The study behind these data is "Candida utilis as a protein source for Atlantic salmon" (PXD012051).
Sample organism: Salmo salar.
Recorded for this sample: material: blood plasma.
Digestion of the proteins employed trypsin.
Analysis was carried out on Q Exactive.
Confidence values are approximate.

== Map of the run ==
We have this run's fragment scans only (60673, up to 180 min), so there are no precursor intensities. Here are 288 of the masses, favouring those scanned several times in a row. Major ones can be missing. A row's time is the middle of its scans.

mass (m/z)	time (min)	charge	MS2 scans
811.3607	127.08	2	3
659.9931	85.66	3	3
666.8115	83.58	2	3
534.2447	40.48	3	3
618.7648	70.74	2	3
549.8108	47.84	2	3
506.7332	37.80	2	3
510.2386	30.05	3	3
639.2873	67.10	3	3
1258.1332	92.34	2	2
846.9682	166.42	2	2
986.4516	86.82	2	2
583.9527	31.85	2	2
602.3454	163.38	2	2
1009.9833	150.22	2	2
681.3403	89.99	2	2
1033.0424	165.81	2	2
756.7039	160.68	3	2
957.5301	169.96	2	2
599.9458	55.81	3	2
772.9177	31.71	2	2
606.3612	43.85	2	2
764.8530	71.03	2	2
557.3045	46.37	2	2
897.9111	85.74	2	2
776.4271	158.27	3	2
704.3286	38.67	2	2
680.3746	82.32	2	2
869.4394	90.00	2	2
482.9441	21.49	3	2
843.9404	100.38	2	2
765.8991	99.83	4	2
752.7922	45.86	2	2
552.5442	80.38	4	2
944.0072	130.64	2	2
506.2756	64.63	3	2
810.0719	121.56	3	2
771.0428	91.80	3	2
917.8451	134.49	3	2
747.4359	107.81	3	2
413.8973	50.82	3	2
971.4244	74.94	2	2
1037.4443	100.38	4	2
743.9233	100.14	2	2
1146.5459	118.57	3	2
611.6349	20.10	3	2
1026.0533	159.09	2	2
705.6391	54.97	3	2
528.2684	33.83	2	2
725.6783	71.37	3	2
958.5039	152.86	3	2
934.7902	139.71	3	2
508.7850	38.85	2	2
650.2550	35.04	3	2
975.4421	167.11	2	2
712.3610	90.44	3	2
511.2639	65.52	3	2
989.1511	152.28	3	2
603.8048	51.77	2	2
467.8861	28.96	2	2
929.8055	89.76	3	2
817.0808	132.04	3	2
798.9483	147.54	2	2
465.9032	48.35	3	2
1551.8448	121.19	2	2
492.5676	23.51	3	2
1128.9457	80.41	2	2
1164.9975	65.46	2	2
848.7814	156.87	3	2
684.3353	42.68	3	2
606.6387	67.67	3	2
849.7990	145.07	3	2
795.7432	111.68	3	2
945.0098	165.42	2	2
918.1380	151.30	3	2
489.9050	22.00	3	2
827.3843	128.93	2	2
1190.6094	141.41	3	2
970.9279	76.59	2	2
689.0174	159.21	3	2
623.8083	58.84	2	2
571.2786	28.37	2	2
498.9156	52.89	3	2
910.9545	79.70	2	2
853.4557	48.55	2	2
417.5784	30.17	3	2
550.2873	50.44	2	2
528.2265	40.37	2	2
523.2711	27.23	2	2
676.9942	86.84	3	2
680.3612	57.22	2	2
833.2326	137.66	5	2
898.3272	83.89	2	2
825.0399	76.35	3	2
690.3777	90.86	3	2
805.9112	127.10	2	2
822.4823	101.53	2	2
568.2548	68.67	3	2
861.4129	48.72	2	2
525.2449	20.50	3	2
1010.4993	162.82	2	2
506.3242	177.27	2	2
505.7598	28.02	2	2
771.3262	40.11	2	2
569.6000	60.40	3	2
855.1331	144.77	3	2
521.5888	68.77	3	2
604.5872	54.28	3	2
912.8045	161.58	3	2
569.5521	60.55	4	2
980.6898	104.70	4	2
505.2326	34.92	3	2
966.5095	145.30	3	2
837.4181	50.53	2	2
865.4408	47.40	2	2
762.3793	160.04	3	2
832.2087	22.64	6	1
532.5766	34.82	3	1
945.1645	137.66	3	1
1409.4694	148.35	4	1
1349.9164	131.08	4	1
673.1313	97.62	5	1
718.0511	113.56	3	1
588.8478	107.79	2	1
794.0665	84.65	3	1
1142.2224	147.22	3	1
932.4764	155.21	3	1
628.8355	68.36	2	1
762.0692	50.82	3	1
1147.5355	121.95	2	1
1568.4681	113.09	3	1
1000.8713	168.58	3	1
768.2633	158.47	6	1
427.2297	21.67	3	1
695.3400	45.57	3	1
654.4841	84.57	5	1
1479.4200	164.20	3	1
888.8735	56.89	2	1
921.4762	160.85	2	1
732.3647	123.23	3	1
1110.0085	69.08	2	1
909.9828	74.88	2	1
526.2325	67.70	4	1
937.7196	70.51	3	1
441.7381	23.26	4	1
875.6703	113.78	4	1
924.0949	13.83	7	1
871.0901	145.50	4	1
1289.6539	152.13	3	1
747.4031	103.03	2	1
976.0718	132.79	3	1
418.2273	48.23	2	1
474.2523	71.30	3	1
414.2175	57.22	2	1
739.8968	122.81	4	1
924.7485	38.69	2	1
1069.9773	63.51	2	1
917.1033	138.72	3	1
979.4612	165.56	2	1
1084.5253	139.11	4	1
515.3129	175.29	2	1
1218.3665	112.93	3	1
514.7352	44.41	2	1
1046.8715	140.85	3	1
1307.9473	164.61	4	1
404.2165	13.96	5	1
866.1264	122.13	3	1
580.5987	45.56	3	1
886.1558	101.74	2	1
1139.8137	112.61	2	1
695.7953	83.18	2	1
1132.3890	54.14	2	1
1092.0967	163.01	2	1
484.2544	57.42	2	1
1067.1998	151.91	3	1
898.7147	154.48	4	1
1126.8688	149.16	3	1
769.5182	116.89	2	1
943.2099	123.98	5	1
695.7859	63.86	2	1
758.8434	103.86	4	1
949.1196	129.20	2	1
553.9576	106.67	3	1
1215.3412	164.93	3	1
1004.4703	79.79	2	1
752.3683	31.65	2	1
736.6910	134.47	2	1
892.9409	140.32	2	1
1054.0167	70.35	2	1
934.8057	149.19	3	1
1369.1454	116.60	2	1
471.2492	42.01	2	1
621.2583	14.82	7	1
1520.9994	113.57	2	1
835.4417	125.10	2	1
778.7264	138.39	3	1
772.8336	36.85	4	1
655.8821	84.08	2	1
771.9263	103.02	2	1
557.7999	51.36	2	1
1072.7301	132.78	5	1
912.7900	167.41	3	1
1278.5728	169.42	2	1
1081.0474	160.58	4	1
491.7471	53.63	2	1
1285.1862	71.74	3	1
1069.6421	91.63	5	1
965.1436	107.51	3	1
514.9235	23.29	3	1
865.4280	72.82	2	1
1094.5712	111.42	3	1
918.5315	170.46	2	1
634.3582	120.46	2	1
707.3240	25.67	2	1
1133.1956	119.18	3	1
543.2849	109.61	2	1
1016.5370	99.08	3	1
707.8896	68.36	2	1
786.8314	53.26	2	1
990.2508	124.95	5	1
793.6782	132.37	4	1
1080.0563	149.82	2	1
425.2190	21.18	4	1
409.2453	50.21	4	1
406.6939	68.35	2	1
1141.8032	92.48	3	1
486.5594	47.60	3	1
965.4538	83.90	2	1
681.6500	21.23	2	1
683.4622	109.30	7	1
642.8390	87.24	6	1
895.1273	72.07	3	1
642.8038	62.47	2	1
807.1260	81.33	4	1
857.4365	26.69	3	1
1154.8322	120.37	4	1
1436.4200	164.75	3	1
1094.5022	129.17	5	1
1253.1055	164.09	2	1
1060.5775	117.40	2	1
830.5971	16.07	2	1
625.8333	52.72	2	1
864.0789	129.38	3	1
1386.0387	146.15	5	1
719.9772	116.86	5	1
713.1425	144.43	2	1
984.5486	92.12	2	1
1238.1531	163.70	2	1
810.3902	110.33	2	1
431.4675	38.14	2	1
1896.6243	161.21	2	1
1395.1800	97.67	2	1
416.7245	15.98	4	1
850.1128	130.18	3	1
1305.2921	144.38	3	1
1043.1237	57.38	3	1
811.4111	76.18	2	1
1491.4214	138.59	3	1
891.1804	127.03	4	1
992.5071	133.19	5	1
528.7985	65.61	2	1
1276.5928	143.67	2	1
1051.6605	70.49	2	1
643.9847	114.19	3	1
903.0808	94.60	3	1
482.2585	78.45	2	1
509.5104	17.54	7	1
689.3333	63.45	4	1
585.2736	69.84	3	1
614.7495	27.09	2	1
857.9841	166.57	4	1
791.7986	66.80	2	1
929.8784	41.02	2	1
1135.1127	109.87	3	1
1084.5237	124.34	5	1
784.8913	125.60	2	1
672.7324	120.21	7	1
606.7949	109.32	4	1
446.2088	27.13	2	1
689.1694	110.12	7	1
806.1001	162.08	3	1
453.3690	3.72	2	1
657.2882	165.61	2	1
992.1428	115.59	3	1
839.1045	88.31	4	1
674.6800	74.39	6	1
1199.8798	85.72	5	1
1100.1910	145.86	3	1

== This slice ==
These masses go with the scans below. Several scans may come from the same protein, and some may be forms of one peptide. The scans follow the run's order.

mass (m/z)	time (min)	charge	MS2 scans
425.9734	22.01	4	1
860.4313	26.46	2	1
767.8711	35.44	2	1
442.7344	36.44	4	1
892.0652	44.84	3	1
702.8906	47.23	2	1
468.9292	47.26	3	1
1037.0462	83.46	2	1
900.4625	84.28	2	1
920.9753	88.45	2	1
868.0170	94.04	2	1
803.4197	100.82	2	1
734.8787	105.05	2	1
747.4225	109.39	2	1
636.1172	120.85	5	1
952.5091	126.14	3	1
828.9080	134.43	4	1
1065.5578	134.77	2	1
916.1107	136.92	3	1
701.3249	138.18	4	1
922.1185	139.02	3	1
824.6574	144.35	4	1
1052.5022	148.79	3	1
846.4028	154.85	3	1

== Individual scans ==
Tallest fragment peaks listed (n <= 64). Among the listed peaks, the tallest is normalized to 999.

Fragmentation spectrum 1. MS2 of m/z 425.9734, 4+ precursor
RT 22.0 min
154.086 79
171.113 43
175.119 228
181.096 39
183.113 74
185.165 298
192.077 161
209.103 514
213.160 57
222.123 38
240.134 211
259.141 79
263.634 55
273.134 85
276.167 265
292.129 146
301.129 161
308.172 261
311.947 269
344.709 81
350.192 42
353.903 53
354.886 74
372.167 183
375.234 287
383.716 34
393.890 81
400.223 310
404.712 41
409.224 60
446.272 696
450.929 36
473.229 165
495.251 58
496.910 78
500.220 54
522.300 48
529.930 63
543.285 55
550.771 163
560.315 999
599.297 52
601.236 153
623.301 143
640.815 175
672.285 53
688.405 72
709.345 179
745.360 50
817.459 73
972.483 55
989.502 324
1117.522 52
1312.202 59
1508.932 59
Candidate: IVAHYQGDEKNAVTR, probability 99%
Source protein: Complement C4 (LOC106573398, A0ABM3EVL7)
Ions assigned: internal VA (171.113) | y1+ (175.119) | a2+ (185.165) | internal AH (209.103) | b2+ (213.160) | y2-NH3+ (259.141) | internal HY-CO (273.134) | y2+ (276.167) | internal YQ (292.129) | internal HY (301.129) | internal VAH (308.172) | y6++ (344.709) | internal AHY (372.167) | y3+ (375.234) | y7-H2O++ (400.223) | y4+ (446.272) | y12+++ (473.229) | y9++ (495.251) | y13+++ (496.910) | y14+++ (529.930) | y5-NH3+ (543.285) | y10-NH3++ (550.771) | y5+ (560.315) | y11++ (640.815) | y6+ (688.405) | y12++ (709.345) | y7+ (817.459) | y9-NH3+ (972.483) | y9+ (989.502)

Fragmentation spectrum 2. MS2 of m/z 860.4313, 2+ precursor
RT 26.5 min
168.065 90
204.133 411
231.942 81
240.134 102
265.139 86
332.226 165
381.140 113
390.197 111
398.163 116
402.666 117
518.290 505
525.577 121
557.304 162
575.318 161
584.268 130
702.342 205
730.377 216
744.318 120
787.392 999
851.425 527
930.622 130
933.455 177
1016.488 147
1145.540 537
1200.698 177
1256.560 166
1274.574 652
Candidate: FGLKEETQGPDGEKGK, probability 99%
Source protein: Complement C4 (LOC106573398, A0ABM3EVL7)
Ions assigned: y2+ (204.133) | y3+ (332.226) | internal QGPD (398.163) | y5+ (518.290) | b5-H2O+ (557.304) | b5+ (575.318) | internal PDGEKG (584.268) | y7+ (730.377) | y8+ (787.392) | precursor-H2O++ (851.425) | b8+ (933.455) | y10+ (1016.488) | y11+ (1145.540) | y12-H2O+ (1256.560) | y12+ (1274.574)

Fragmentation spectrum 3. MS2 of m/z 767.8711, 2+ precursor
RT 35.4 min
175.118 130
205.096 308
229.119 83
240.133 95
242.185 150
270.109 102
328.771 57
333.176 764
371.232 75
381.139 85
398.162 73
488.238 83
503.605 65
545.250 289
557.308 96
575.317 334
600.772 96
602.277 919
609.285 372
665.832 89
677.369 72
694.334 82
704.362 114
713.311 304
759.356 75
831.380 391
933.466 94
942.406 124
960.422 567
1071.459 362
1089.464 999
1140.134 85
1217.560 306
Compared with scan 2, this peptide measures about 185.12 Da lighter. Shared peaks include scan 2's b5+ and b8+. Moved by the same mass: scan 2's y5+ to 333.176 (y3+ here), y7+ to 545.250 (y5+ here), y8+ to 602.277 (y6+ here), y10+ to 831.380 (y8+ here), y11+ to 960.422 (y9+ here).
Candidate: FGLKEETQGPDGEK, probability 99%
Source protein: Complement C4 (LOC106573398, A0ABM3EVL7)
Ions assigned: b2+ (205.096) | internal LK (242.185) | internal GPD (270.109) | y3+ (333.176) | internal QGPD (398.162) | y5+ (545.250) | b5-H2O+ (557.308) | b5+ (575.317) | y11-NH3++ (600.772) | y6+ (602.277) | y11++ (609.285) | y12++ (665.832) | y13++ (694.334) | b6+ (704.362) | y7-NH3+ (713.311) | precursor-NH3++ (759.356) | y8+ (831.380) | b8+ (933.466) | y9-H2O+ (942.406) | y9+ (960.422) | y10-H2O+ (1071.459) | y10+ (1089.464) | y11+ (1217.560)

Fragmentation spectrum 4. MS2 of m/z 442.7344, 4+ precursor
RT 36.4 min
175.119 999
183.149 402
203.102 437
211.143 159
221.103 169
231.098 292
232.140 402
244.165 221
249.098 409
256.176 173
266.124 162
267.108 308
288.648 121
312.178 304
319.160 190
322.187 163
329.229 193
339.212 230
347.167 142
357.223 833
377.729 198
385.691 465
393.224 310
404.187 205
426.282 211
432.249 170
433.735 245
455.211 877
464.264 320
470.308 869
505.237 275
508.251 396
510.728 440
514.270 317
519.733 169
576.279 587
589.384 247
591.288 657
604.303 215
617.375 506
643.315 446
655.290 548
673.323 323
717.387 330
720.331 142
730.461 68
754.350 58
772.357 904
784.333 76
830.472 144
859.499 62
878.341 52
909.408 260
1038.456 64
Candidate: RVTLFLEHEETTHR, probability 99%
Source protein: Complement C4 (LOC106573398, A0ABM3EVL7)
Ions assigned: y1+ (175.119) | internal TT (203.102) | internal ET (231.098) | internal EH-H2O (249.098) | b2+ (256.176) | internal EH (267.108) | y2+ (312.178) | a3+ (329.229) | b3-H2O+ (339.212) | b3+ (357.223) | y7++ (455.211) | b4+ (470.308) | y8-H2O++ (510.728) | y4+ (514.270) | y8++ (519.733) | y9++ (576.279) | a5+ (589.384) | b5+ (617.375) | y5+ (643.315) | b6+ (730.461) | y6-H2O+ (754.350) | y6+ (772.357) | b7+ (859.499) | y7+ (909.408) | y8+ (1038.456)

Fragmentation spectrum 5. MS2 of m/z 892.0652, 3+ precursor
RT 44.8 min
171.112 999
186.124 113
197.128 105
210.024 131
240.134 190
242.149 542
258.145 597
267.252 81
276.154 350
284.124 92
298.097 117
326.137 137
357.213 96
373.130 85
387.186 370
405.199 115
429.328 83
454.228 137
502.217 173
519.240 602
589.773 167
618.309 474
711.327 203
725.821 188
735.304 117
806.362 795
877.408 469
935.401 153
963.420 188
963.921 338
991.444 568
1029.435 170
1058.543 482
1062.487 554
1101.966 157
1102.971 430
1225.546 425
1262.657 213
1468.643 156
Candidate: GLATEGKDHC[+57.0215]HGWYANAGMVNEEK, probability 99%
Source protein: Complement C4 (LOC106573398, A0ABM3EVL7)
Ions assigned: b2+ (171.112) | internal GK (186.124) | b3+ (242.149) | y2-H2O+ (258.145) | y2+ (276.154) | internal HC[+57.0215] (298.097) | y3-H2O+ (387.186) | y3+ (405.199) | b5-H2O+ (454.228) | y4-NH3+ (502.217) | y4+ (519.240) | y5+ (618.309) | y13-H2O++ (725.821) | y7+ (806.362) | y8+ (877.408) | b18++ (963.420) | b18++ iso1 (963.921) | y9+ (991.444) | y10+ (1062.487) | y19++ (1101.966) | y11+ (1225.546) | y13+ (1468.643)

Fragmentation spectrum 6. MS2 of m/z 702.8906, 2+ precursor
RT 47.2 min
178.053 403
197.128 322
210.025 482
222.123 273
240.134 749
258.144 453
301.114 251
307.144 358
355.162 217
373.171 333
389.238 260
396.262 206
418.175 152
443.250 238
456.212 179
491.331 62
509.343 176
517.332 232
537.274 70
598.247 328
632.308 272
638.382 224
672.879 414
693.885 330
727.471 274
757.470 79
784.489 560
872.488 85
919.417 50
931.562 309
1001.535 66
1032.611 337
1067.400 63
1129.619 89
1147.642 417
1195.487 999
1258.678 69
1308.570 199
Candidate: EKDTFGPLKLEK, probability 99%
Source protein: Complement C4 (LOC106573398, A0ABM3EVL7)
Ions assigned: b2-H2O+ (240.134) | b2+ (258.144) | b3-H2O+ (355.162) | b3+ (373.171) | y3+ (389.238) | internal GPLK (396.262) | b4-H2O+ (456.212) | y4+ (517.332) | precursor-H2O++ (693.885) | y6+ (727.471) | y7+ (784.489) | y8+ (931.562) | y9+ (1032.611) | b10+ (1129.619) | y10+ (1147.642) | b11+ (1258.678)

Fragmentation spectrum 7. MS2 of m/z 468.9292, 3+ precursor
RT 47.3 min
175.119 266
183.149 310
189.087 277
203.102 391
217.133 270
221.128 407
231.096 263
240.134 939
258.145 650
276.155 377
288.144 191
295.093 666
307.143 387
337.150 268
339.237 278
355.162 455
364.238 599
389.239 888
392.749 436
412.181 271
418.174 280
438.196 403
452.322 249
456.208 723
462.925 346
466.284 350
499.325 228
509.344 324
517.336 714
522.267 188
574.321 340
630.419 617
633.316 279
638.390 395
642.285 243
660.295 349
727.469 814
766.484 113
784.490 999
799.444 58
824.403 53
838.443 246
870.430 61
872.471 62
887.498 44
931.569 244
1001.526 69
Same neutral mass as scan 6, in a different charge state and at about the same time. The peaks in common include scan 6's b2+, y3+, y4+, y6+, y7+ and y8+.
Candidate: EKDTFGPLKLEK, probability 99%
Source protein: Complement C4 (LOC106573398, A0ABM3EVL7)
Ions assigned: b2-H2O+ (240.134) | b2+ (258.145) | y2+ (276.155) | internal PLK (339.237) | b3-H2O+ (355.162) | y6++ (364.238) | y3+ (389.239) | y7++ (392.749) | internal PLKL (452.322) | b4-H2O+ (456.208) | precursor-H2O+++ (462.925) | y8++ (466.284) | y4-H2O+ (499.325) | y4+ (517.336) | y10++ (574.321) | y5+ (630.419) | b6-H2O+ (660.295) | y6+ (727.469) | y7-H2O+ (766.484) | y7+ (784.490) | b8-H2O+ (870.430) | y8+ (931.569)

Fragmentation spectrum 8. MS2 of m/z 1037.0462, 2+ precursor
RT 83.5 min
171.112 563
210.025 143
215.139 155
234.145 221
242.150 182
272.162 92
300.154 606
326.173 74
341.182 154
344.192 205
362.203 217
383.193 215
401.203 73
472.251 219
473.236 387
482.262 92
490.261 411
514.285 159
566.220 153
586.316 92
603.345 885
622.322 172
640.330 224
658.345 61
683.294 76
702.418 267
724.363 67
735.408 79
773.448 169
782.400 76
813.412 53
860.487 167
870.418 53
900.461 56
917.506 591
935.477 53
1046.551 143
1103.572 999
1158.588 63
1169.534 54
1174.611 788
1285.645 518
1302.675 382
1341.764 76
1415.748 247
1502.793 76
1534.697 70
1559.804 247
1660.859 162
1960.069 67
Candidate: GLELTGSIQAGEGSAVLQQSK, probability 99%
Source protein: Complement C4 (LOC106573398, A0ABM3EVL7)
Ions assigned: b2+ (171.112) | internal LT (215.139) | y2+ (234.145) | internal IQ (242.150) | a3+ (272.162) | b3+ (300.154) | y3-H2O+ (344.192) | y3+ (362.203) | internal ELTG (401.203) | y4-H2O+ (472.251) | y4-NH3+ (473.236) | y4+ (490.261) | b5+ (514.285) | y5-NH3+ (586.316) | y5+ (603.345) | b7-H2O+ (640.330) | b7+ (658.345) | y6+ (702.418) | y7+ (773.448) | y8+ (860.487) | y9-NH3+ (900.461) | y9+ (917.506) | y10+ (1046.551) | y11+ (1103.572) | y12+ (1174.611) | y13-NH3+ (1285.645) | y13+ (1302.675) | y14+ (1415.748) | y15+ (1502.793) | y16+ (1559.804) | y17+ (1660.859)

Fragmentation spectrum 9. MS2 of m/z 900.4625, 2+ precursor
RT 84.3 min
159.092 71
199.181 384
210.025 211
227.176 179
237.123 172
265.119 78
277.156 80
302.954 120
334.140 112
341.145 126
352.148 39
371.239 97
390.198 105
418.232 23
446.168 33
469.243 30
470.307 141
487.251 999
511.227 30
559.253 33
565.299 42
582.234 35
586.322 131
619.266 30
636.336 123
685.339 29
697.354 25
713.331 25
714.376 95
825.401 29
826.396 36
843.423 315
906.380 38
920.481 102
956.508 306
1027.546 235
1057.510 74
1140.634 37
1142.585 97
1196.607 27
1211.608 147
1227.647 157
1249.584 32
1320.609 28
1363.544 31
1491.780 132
Candidate: LLESNTWIEQVPNEK, probability 99%
Source protein: Complement C4 (LOC106573398, A0ABM3EVL7)
Ions assigned: imm W (159.092) | a2+ (199.181) | b2+ (227.176) | internal PNE (341.145) | y3+ (390.198) | y4-H2O+ (469.243) | y4+ (487.251) | y5+ (586.322) | y6-NH3+ (697.354) | y6+ (714.376) | y7+ (843.423) | y8+ (956.508) | y9+ (1142.585) | b10-H2O+ (1196.607)

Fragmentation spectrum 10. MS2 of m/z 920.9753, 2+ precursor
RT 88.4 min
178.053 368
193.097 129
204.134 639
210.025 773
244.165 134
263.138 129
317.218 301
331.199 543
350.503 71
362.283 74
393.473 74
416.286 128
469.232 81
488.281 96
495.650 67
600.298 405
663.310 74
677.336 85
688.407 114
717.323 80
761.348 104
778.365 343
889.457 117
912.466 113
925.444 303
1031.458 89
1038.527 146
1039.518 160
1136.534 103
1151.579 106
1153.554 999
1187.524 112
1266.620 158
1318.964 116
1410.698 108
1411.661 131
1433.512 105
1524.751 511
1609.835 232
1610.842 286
Candidate: [+26.0157]-RVEETHFLDLSGNIGK, probability 25%; alternatively something unlisted, probability 75%
Source protein: Complement C4 (LOC106573398, A0ABM3EVL7), if the peptide is right
Ions assigned: y2+ (204.134) | y3+ (317.218) | y5+ (488.281) | b11++ (677.336) | y7+ (688.407) | b6-NH3+ (761.348) | precursor-NH3++ (912.466) | b7+ (925.444) | b8+ (1038.527) | b9-NH3+ (1136.534) | b9+ (1153.554) | b12+ (1410.698) | b13+ (1524.751)

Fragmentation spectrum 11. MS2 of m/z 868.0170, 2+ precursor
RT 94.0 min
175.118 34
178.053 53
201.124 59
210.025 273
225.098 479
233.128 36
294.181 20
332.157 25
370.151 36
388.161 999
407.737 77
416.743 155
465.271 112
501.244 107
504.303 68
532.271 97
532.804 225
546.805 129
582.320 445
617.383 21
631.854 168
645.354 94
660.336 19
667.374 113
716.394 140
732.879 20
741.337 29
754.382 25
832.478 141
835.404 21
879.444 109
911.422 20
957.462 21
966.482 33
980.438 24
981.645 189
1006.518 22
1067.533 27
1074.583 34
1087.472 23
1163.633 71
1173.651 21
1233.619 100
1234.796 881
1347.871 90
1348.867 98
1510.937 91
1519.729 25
Candidate: SHYIPGVPLTVVVVVR, probability 90%
Source protein: Complement C4 (LOC106573398, A0ABM3EVL7)
Ions assigned: y1+ (175.118) | internal TV (201.124) | b2+ (225.098) | b3-H2O+ (370.151) | b3+ (388.161) | b4+ (501.244) | b7+ (754.382) | y9+ (981.645) | y12+ (1234.796) | y13+ (1347.871) | y13+ iso1 (1348.867) | y14+ (1510.937)

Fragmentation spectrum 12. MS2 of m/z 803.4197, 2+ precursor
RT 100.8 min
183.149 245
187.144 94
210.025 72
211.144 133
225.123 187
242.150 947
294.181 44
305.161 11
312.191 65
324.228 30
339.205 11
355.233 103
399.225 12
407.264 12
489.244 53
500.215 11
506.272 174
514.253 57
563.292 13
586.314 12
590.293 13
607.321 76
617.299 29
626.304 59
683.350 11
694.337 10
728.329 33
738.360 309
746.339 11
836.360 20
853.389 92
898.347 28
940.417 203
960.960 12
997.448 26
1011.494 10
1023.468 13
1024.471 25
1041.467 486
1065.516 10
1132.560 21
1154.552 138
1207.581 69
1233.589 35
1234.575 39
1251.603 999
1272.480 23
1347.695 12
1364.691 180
Candidate: IQLPITSDMTPSFR, probability 99%
Source protein: Complement C4 (LOC106573398, A0ABM3EVL7)
Ions assigned: internal LP-CO (183.149) | internal LP (211.144) | b2-NH3+ (225.123) | b2+ (242.150) | internal PIT-H2O (294.181) | y2-NH3+ (305.161) | internal PIT (312.191) | internal LPI (324.228) | internal QLP (339.205) | b3+ (355.233) | internal PITS (399.225) | y4-NH3+ (489.244) | y4+ (506.272) | internal PITSD (514.253) | y5-NH3+ (590.293) | y5+ (607.321) | y11-H2O++ (617.299) | y11++ (626.304) | y6+ (738.360) | y7-NH3+ (836.360) | y7+ (853.389) | y8+ (940.417) | y9+ (1041.467) | y10+ (1154.552) | y11-H2O+ (1233.589) | y11-NH3+ (1234.575) | y11+ (1251.603) | y12+ (1364.691)

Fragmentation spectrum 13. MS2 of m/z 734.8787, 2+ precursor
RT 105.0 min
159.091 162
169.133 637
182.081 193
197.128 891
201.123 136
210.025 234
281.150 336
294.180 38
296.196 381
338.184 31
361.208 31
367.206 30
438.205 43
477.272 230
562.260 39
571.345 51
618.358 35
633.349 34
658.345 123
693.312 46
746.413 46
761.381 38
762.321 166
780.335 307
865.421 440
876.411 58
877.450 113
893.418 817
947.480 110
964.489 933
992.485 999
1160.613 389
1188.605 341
Candidate: RFEEMSIVPVVY, probability 99%
Source protein: Complement C4 (LOC106573398, A0ABM3EVL7)
Ions assigned: internal VP-CO (169.133) | y1+ (182.081) | internal VP (197.128) | internal SI (201.123) | y2+ (281.150) | internal VPV (296.196) | b7-H2O++ (438.205) | y4+ (477.272) | b4+ (562.260) | b6-H2O+ (762.321) | b6+ (780.335) | a7+ (865.421) | b7+ (893.418) | a8+ (964.489) | b8+ (992.485) | a10+ (1160.613) | b10+ (1188.605)

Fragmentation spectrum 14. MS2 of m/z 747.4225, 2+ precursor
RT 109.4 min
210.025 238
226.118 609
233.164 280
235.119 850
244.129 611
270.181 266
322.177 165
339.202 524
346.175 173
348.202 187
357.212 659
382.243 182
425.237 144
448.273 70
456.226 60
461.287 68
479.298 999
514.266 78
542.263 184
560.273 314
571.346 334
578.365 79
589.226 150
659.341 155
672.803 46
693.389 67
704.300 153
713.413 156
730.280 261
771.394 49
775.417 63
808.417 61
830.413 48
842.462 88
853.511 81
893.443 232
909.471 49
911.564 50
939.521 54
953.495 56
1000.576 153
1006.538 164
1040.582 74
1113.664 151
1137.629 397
Candidate: DKLPTFVDVPHLL, probability 99%
Source protein: Complement C4 (LOC106573398, A0ABM3EVL7)
Ions assigned: b2-H2O+ (226.118) | internal PH (235.119) | b2+ (244.129) | b3-H2O+ (339.202) | internal PTF (346.175) | internal PHL (348.202) | b3+ (357.212) | y3+ (382.243) | y4-H2O+ (461.287) | y4+ (479.298) | internal PTFVD (560.273) | y5+ (578.365) | internal PTFVDV (659.341) | y6+ (693.389) | y8+ (939.521) | y9+ (1040.582) | y10+ (1137.629)

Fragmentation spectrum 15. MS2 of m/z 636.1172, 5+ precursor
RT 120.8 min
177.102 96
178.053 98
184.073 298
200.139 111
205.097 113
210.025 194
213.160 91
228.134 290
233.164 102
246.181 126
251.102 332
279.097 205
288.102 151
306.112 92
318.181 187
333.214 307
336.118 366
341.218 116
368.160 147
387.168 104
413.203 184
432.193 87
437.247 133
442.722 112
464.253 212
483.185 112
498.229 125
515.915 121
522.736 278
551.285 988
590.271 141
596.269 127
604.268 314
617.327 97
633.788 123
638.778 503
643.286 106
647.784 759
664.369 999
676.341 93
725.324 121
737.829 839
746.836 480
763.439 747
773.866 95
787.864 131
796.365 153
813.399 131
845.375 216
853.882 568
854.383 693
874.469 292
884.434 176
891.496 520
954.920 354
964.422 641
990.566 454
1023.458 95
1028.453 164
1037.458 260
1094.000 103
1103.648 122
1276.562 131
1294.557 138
Candidate: KDRFEHAC[+57.0215]YSPTVDYGFIVQVISMSVK, probability 99%
Source protein: Complement C4 (LOC106573398, A0ABM3EVL7)
Ions assigned: internal GF-CO (177.102) | internal VQ-CO (200.139) | internal GF (205.097) | internal IV (213.160) | internal VQ (228.134) | y2+ (246.181) | internal YS (251.102) | internal DY (279.097) | internal SMS-H2O (288.102) | internal SMS (306.112) | internal GFI (318.181) | y3+ (333.214) | internal DYG (336.118) | internal IVQ (341.218) | internal YGF (368.160) | internal PTVD (413.203) | b10+++ (432.193) | y8-H2O++ (437.247) | b7++ (442.722) | y4+ (464.253) | internal DYGF (483.185) | b12+++ (498.229) | b8++ (522.736) | y5+ (551.285) | b9++ (604.268) | b10-H2O++ (638.778) | b10++ (647.784) | y6+ (664.369) | b5+ (676.341) | b12-H2O++ (737.829) | b12++ (746.836) | y7+ (763.439) | b13++ (796.365) | b6+ (813.399) | b14-NH3++ (845.375) | b14++ (853.882) | b14++ iso1 (854.383) | y8-NH3+ (874.469) | b7+ (884.434) | y8+ (891.496) | b16-H2O++ (954.920) | y9+ (990.566) | b17-H2O++ (1028.453) | b17++ (1037.458) | b18++ (1094.000) | y10+ (1103.648) | b10-H2O+ (1276.562) | b10+ (1294.557)

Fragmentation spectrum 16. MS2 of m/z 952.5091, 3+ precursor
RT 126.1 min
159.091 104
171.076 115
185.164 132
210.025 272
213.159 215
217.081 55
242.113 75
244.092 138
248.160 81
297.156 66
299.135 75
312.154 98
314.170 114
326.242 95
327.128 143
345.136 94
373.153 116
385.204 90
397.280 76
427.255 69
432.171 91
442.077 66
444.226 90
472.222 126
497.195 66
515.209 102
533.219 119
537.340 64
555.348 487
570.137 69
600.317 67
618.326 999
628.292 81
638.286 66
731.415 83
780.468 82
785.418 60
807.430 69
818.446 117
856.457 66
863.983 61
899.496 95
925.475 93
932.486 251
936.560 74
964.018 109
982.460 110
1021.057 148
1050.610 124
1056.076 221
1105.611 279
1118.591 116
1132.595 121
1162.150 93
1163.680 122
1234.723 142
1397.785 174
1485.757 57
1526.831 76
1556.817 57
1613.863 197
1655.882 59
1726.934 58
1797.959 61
Candidate: STQDTIVALEALSEYALNRPQPPITK, probability 99%
Source protein: Complement C4 (LOC106573398, A0ABM3EVL7)
Ions assigned: b2-H2O+ (171.076) | internal IV-CO (185.164) | internal IV (213.159) | internal DT (217.081) | internal QD (244.092) | y2+ (248.160) | b3-H2O+ (299.135) | internal ALE (314.170) | internal ALEA (385.204) | internal IVAL (397.280) | internal LEAL (427.255) | b4+ (432.171) | b5-H2O+ (515.209) | b5+ (533.219) | y5-H2O+ (537.340) | y5+ (555.348) | b6-H2O+ (628.292) | y7+ (780.468) | y14++ (807.430) | y15++ (863.983) | y16++ (899.496) | y8+ (936.560) | y17++ (964.018) | y9+ (1050.610) | y19++ (1056.076) | y20++ (1105.611) | y21++ (1162.150) | y10+ (1163.680) | y11+ (1234.723) | y12+ (1397.785) | y13+ (1526.831) | y14+ (1613.863) | y15+ (1726.934)

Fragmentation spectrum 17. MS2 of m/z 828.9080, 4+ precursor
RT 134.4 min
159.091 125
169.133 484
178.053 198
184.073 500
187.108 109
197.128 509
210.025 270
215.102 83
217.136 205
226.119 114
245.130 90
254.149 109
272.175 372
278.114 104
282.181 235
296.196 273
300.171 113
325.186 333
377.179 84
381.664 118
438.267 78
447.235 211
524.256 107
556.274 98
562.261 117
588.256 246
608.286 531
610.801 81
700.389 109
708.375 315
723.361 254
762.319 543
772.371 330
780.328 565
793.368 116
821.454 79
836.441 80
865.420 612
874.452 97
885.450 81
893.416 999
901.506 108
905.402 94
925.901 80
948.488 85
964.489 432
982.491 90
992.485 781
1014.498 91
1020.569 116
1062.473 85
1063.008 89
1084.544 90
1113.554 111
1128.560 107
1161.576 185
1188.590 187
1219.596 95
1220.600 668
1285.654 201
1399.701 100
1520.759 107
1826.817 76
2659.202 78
Candidate: RFEEMSIVPVVYNYWDQAAQIALHM[+15.9949]ER isolated at M+1, probability 75%; alternatively RFEEMSIVPVVYNYWDQAAQ[+0.9840]IALHM[+15.9949]ER, probability 5%; alternatively something unlisted, probability 20%
Either deamidation, or the instrument picked a heavier isotope.
Source protein: Complement C4 (LOC106573398, A0ABM3EVL7), if the peptide is right
Ions assigned (first sequence): imm W (159.091) | internal VPV (296.196) | internal VYN (377.179) | b6-H2O++ (381.664) | y4-CH4SO+ (524.256) | b4+ (562.261) | y4+ (588.256) | y6-CH4SO+ (708.375) | b6-H2O+ (762.319) | y6+ (772.371) | b6+ (780.328) | y7-CH4SO+ (821.454) | y14-H2O++ (865.420) | y7+ (885.450) | b7+ (893.416) | a8+ (964.489) | b8+ (992.485) | y17++ (1062.473) | y9+ (1084.544) | b10+ (1188.590) | y13-CH4SO+ (1520.759)

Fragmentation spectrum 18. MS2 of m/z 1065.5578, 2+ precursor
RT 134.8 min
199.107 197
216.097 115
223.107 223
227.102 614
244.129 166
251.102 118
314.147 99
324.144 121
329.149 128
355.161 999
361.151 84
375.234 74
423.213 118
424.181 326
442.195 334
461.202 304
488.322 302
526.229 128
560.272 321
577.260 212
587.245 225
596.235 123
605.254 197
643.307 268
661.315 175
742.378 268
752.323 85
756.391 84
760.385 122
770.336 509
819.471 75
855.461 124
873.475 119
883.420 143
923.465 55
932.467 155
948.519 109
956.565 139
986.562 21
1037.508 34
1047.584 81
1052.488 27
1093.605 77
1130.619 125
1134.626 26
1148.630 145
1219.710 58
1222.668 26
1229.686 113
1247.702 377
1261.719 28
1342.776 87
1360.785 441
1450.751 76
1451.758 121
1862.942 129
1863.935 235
Candidate: KFVLPSFEVTVIPEQSYF, probability 99%
Source protein: Complement C4 (LOC106573398, A0ABM3EVL7)
Ions assigned: y2+ (329.149) | internal PEQ (355.161) | b3+ (375.234) | internal PEQS (442.195) | internal PSFE (461.202) | b4+ (488.322) | y4-H2O+ (526.229) | internal PSFEV (560.272) | internal PEQSY (605.254) | internal PSFEVT (661.315) | y6-H2O+ (752.323) | y6+ (770.336) | b7+ (819.471) | y7+ (883.420) | b8+ (948.519) | b9+ (1047.584) | b10-H2O+ (1130.619) | b10+ (1148.630) | a11+ (1219.710) | b11-H2O+ (1229.686) | b11+ (1247.702) | b12-H2O+ (1342.776) | b12+ (1360.785)

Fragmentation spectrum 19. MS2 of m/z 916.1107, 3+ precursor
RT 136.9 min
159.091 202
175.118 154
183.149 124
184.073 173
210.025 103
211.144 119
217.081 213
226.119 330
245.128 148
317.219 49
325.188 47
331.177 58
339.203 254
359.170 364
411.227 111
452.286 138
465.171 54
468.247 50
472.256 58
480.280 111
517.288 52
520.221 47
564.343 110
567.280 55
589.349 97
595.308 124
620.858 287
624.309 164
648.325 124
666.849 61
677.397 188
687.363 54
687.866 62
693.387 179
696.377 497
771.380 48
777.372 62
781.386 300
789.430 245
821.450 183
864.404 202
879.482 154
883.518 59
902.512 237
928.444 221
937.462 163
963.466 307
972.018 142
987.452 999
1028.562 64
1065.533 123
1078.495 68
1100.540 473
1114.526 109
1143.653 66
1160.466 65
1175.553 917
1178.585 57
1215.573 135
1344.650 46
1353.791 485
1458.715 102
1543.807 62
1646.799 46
Candidate: RAED[-18.0106]GIFTDIPFNIPDVSEMGVWR, probability 70%; alternatively RAE[-18.0106]DGIFTDIPFNIPDVSEMGVWR, probability 20%
Localization is not certain.
Source protein: Complement C4 (LOC106573398, A0ABM3EVL7)
Ions assigned (first sequence): imm W (159.091) | y1+ (175.118) | internal NIP (325.188) | internal PFN (359.170) | internal IPFN (472.256) | y4+ (517.288) | b6+ (624.309) | y5+ (648.325) | b7+ (771.380) | y6+ (777.372) | y7+ (864.404) | y8+ (963.466) | b9+ (987.452) | y9+ (1078.495) | b10+ (1100.540) | y10+ (1175.553) | b12+ (1344.650) | b13+ (1458.715) | y14+ (1646.799)

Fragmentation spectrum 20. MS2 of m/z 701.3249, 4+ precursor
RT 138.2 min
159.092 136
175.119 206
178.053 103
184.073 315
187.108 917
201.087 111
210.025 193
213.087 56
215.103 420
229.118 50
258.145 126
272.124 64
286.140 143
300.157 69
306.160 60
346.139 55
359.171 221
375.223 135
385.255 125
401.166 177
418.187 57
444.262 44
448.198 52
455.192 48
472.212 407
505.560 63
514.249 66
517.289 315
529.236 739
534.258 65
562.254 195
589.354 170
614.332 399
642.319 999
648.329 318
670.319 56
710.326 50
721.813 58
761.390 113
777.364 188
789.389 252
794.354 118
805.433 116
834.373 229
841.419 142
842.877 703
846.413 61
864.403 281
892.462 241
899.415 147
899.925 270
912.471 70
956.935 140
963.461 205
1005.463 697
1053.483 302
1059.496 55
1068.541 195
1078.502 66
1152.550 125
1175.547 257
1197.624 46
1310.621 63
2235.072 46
Candidate: unidentified

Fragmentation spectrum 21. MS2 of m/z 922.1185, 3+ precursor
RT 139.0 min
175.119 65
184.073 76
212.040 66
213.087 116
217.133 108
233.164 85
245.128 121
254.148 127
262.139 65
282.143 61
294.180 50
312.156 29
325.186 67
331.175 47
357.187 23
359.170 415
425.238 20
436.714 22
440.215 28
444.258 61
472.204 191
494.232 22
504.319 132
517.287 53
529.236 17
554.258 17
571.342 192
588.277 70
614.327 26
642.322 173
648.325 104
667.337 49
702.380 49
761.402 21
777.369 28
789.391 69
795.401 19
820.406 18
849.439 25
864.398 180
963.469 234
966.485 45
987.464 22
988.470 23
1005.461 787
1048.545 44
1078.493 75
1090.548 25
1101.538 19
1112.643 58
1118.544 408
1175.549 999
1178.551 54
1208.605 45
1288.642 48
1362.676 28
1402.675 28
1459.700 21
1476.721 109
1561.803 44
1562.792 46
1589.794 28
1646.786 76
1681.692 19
Candidate: RAEDGIFTDIPFNIPDVSEMGVWR, probability 99%
Source protein: Complement C4 (LOC106573398, A0ABM3EVL7)
Ions assigned: y1+ (175.119) | internal PD (213.087) | internal PF-CO (217.133) | internal PF (245.128) | internal PDV (312.156) | internal NIP (325.186) | b3+ (357.187) | internal PFN (359.170) | internal IPDV (425.238) | b8-H2O++ (436.714) | internal NIPD (440.215) | b9-H2O++ (494.232) | y4+ (517.287) | b5+ (529.236) | y10++ (588.277) | a6+ (614.327) | b6+ (642.322) | y5+ (648.325) | y6+ (777.369) | b7+ (789.391) | b14++ (795.401) | y7+ (864.398) | y8+ (963.469) | b9-H2O+ (987.464) | y17++ (988.470) | b9+ (1005.461) | y9+ (1078.493) | a10+ (1090.548) | b10+ (1118.544) | y10+ (1175.549) | y11+ (1288.642) | b12+ (1362.676) | y12+ (1402.675) | b13-NH3+ (1459.700) | b13+ (1476.721) | a14+ (1561.803) | b14+ (1589.794) | y14+ (1646.786)

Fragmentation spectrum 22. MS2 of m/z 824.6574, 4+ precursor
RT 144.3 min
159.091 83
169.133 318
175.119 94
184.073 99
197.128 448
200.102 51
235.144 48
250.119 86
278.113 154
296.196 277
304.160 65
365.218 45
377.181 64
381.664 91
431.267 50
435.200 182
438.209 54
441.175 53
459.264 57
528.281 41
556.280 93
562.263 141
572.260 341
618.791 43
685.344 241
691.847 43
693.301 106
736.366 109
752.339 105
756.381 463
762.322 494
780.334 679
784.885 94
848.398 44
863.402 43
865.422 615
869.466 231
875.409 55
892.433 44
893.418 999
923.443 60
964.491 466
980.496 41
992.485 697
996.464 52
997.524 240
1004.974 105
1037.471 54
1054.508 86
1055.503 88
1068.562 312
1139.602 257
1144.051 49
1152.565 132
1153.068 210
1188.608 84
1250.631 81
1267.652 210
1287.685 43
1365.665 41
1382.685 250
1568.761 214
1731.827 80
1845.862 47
Relative to scan 13, the neutral mass is about 1826.86 Da heavier. The peaks in common include that scan's b4+, b6+, b7+, b8+ and b10+.
Candidate: RFEEMSIVPVVYNYWDQAAQIALHMER, probability 99%
Source protein: Complement C4 (LOC106573398, A0ABM3EVL7)
Ions assigned: imm W (159.091) | internal VP-CO (169.133) | y1+ (175.119) | internal VP (197.128) | internal QA (200.102) | internal YN-CO (250.119) | internal YN (278.113) | internal VPV (296.196) | y2+ (304.160) | internal VYN (377.181) | b6-H2O++ (381.664) | y3+ (435.200) | b7-H2O++ (438.209) | internal YNY (441.175) | b4+ (562.263) | y4+ (572.260) | y5+ (685.344) | y12++ (691.847) | b5+ (693.301) | y18+++ (736.366) | a6+ (752.339) | y6+ (756.381) | b6-H2O+ (762.322) | b6+ (780.334) | y13++ (784.885) | a7+ (865.422) | y7+ (869.466) | b7-H2O+ (875.409) | b7+ (893.418) | y15++ (923.443) | a8+ (964.491) | y8-NH3+ (980.496) | b8+ (992.485) | y16-NH3++ (996.464) | y8+ (997.524) | y16++ (1004.974) | y17++ (1054.508) | y9+ (1068.562) | y10+ (1139.602) | y19-NH3++ (1144.051) | y19++ (1152.565) | y19++ iso1 (1153.068) | b10+ (1188.608) | y11-NH3+ (1250.631) | y11+ (1267.652) | b11+ (1287.685) | y12-NH3+ (1365.665) | y12+ (1382.685) | y13+ (1568.761) | y14+ (1731.827) | y15+ (1845.862)

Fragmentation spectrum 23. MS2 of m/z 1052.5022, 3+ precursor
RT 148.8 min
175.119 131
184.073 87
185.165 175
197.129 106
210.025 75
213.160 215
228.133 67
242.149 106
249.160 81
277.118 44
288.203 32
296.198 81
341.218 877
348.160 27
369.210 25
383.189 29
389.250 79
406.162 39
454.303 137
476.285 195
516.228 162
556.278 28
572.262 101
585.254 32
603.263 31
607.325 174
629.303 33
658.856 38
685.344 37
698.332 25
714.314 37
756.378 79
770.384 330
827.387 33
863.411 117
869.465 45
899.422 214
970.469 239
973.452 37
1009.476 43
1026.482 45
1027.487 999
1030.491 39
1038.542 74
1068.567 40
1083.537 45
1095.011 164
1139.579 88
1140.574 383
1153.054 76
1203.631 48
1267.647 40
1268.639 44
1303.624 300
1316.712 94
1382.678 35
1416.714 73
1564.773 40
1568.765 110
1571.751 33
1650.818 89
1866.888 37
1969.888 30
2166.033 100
Compared with scan 22, the neutral mass is about 140.12 Da lighter. Recurring here: that scan's y5+, y6+, y7+, y9+, y10+, y11+, y12+ and y13+.
Candidate: FEEM[+15.9949]SIVPVVYNYWDQAAQIALHMER, probability 90%
Source protein: Complement C4 (LOC106573398, A0ABM3EVL7)
Ions assigned: y1+ (175.119) | b2+ (277.118) | b3+ (406.162) | y4+ (572.262) | y5+ (685.344) | y6+ (756.378) | y7+ (869.465) | b9-H2O+ (1030.491) | y9+ (1068.567) | y10+ (1139.579) | y11+ (1267.647) | y11+ iso1 (1268.639) | y12+ (1382.678) | y13+ (1568.765)

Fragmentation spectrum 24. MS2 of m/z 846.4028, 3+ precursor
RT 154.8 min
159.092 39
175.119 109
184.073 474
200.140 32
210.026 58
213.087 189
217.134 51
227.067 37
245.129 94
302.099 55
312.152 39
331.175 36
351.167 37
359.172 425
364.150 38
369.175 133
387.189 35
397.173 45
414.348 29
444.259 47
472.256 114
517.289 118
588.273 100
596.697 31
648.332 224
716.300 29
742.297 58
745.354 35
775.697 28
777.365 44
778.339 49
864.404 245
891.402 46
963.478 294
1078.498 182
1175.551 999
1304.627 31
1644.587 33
Against scan 21, this peptide measures about 227.15 Da lighter. Recurring here: scan 21's y4+, y5+, y6+, y7+, y8+, y9+, y10+ and y10++. Moved by the same mass: that scan's b10+ to 891.402 (b8+ here).
Candidate: EDGIFTDIPFNIPDVSEMGVWR, probability 99%
Source protein: Complement C4 (LOC106573398, A0ABM3EVL7)
Ions assigned: imm W (159.092) | y1+ (175.119) | internal PD (213.087) | internal PF-CO (217.134) | b2-H2O+ (227.067) | internal PF (245.129) | b3+ (302.099) | internal PFN (359.172) | internal FTD (364.150) | b4-H2O+ (397.173) | internal IPFN (472.256) | y4+ (517.289) | y10++ (588.273) | y5+ (648.332) | y6+ (777.365) | b7+ (778.339) | y7+ (864.404) | b8+ (891.402) | y8+ (963.478) | y9+ (1078.498) | y10+ (1175.551)

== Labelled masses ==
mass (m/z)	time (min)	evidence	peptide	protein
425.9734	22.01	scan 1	IVAHYQGDEKNAVTR	Complement C4 (A0ABM3EVL7)
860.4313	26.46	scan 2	FGLKEETQGPDGEKGK	Complement C4 (A0ABM3EVL7)
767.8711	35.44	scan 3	FGLKEETQGPDGEK	Complement C4 (A0ABM3EVL7)
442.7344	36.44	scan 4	RVTLFLEHEETTHR	Complement C4 (A0ABM3EVL7)
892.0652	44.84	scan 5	GLATEGKDHC[+57.0215]HGWYANAGMVNEEK	Complement C4 (A0ABM3EVL7)
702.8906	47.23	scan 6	EKDTFGPLKLEK	Complement C4 (A0ABM3EVL7)
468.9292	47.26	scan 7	EKDTFGPLKLEK	Complement C4 (A0ABM3EVL7)
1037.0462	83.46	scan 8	GLELTGSIQAGEGSAVLQQSK	Complement C4 (A0ABM3EVL7)
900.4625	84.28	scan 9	LLESNTWIEQVPNEK	Complement C4 (A0ABM3EVL7)
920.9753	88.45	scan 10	[+26.0157]-RVEETHFLDLSGNIGK (only a guess)	Complement C4 (A0ABM3EVL7), if the peptide is right
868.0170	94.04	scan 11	SHYIPGVPLTVVVVVR	Complement C4 (A0ABM3EVL7)
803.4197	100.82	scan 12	IQLPITSDMTPSFR	Complement C4 (A0ABM3EVL7)
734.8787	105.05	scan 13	RFEEMSIVPVVY	Complement C4 (A0ABM3EVL7)
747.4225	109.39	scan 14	DKLPTFVDVPHLL	Complement C4 (A0ABM3EVL7)
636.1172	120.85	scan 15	KDRFEHAC[+57.0215]YSPTVDYGFIVQVISMSVK	Complement C4 (A0ABM3EVL7)
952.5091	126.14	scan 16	STQDTIVALEALSEYALNRPQPPITK	Complement C4 (A0ABM3EVL7)
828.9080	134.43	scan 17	RFEEMSIVPVVYNYWDQAAQIALHM[+15.9949]ER isolated at M+1 (uncertain)	Complement C4 (A0ABM3EVL7), if the peptide is right
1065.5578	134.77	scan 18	KFVLPSFEVTVIPEQSYF	Complement C4 (A0ABM3EVL7)
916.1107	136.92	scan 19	RAED[-18.0106]GIFTDIPFNIPDVSEMGVWR (site uncertain)	Complement C4 (A0ABM3EVL7)
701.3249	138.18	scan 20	unassigned	-
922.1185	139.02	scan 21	RAEDGIFTDIPFNIPDVSEMGVWR	Complement C4 (A0ABM3EVL7)
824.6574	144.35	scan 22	RFEEMSIVPVVYNYWDQAAQIALHMER	Complement C4 (A0ABM3EVL7)
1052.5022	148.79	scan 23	FEEM[+15.9949]SIVPVVYNYWDQAAQIALHMER	Complement C4 (A0ABM3EVL7)
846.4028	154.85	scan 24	EDGIFTDIPFNIPDVSEMGVWR	Complement C4 (A0ABM3EVL7)

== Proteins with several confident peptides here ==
- Scans 1, 2, 3, 4, 5, 6, 7, 8, 9, 11, 12, 13, 14, 15, 16, 18, 19, 21, 22, 23 and 24: 19 peptides of Complement C4 (LOC106573398, A0ABM3EVL7). These scans cover residues 52-65, 90-102, 178-216, 222-239, 268-283, 289-309, 369-384, 512-525, 830-856, 1216-1239, 1289-1314, 1579-1617 and 1682-1696 of its 1724 residues. Scans 10 and 17 may belong here too.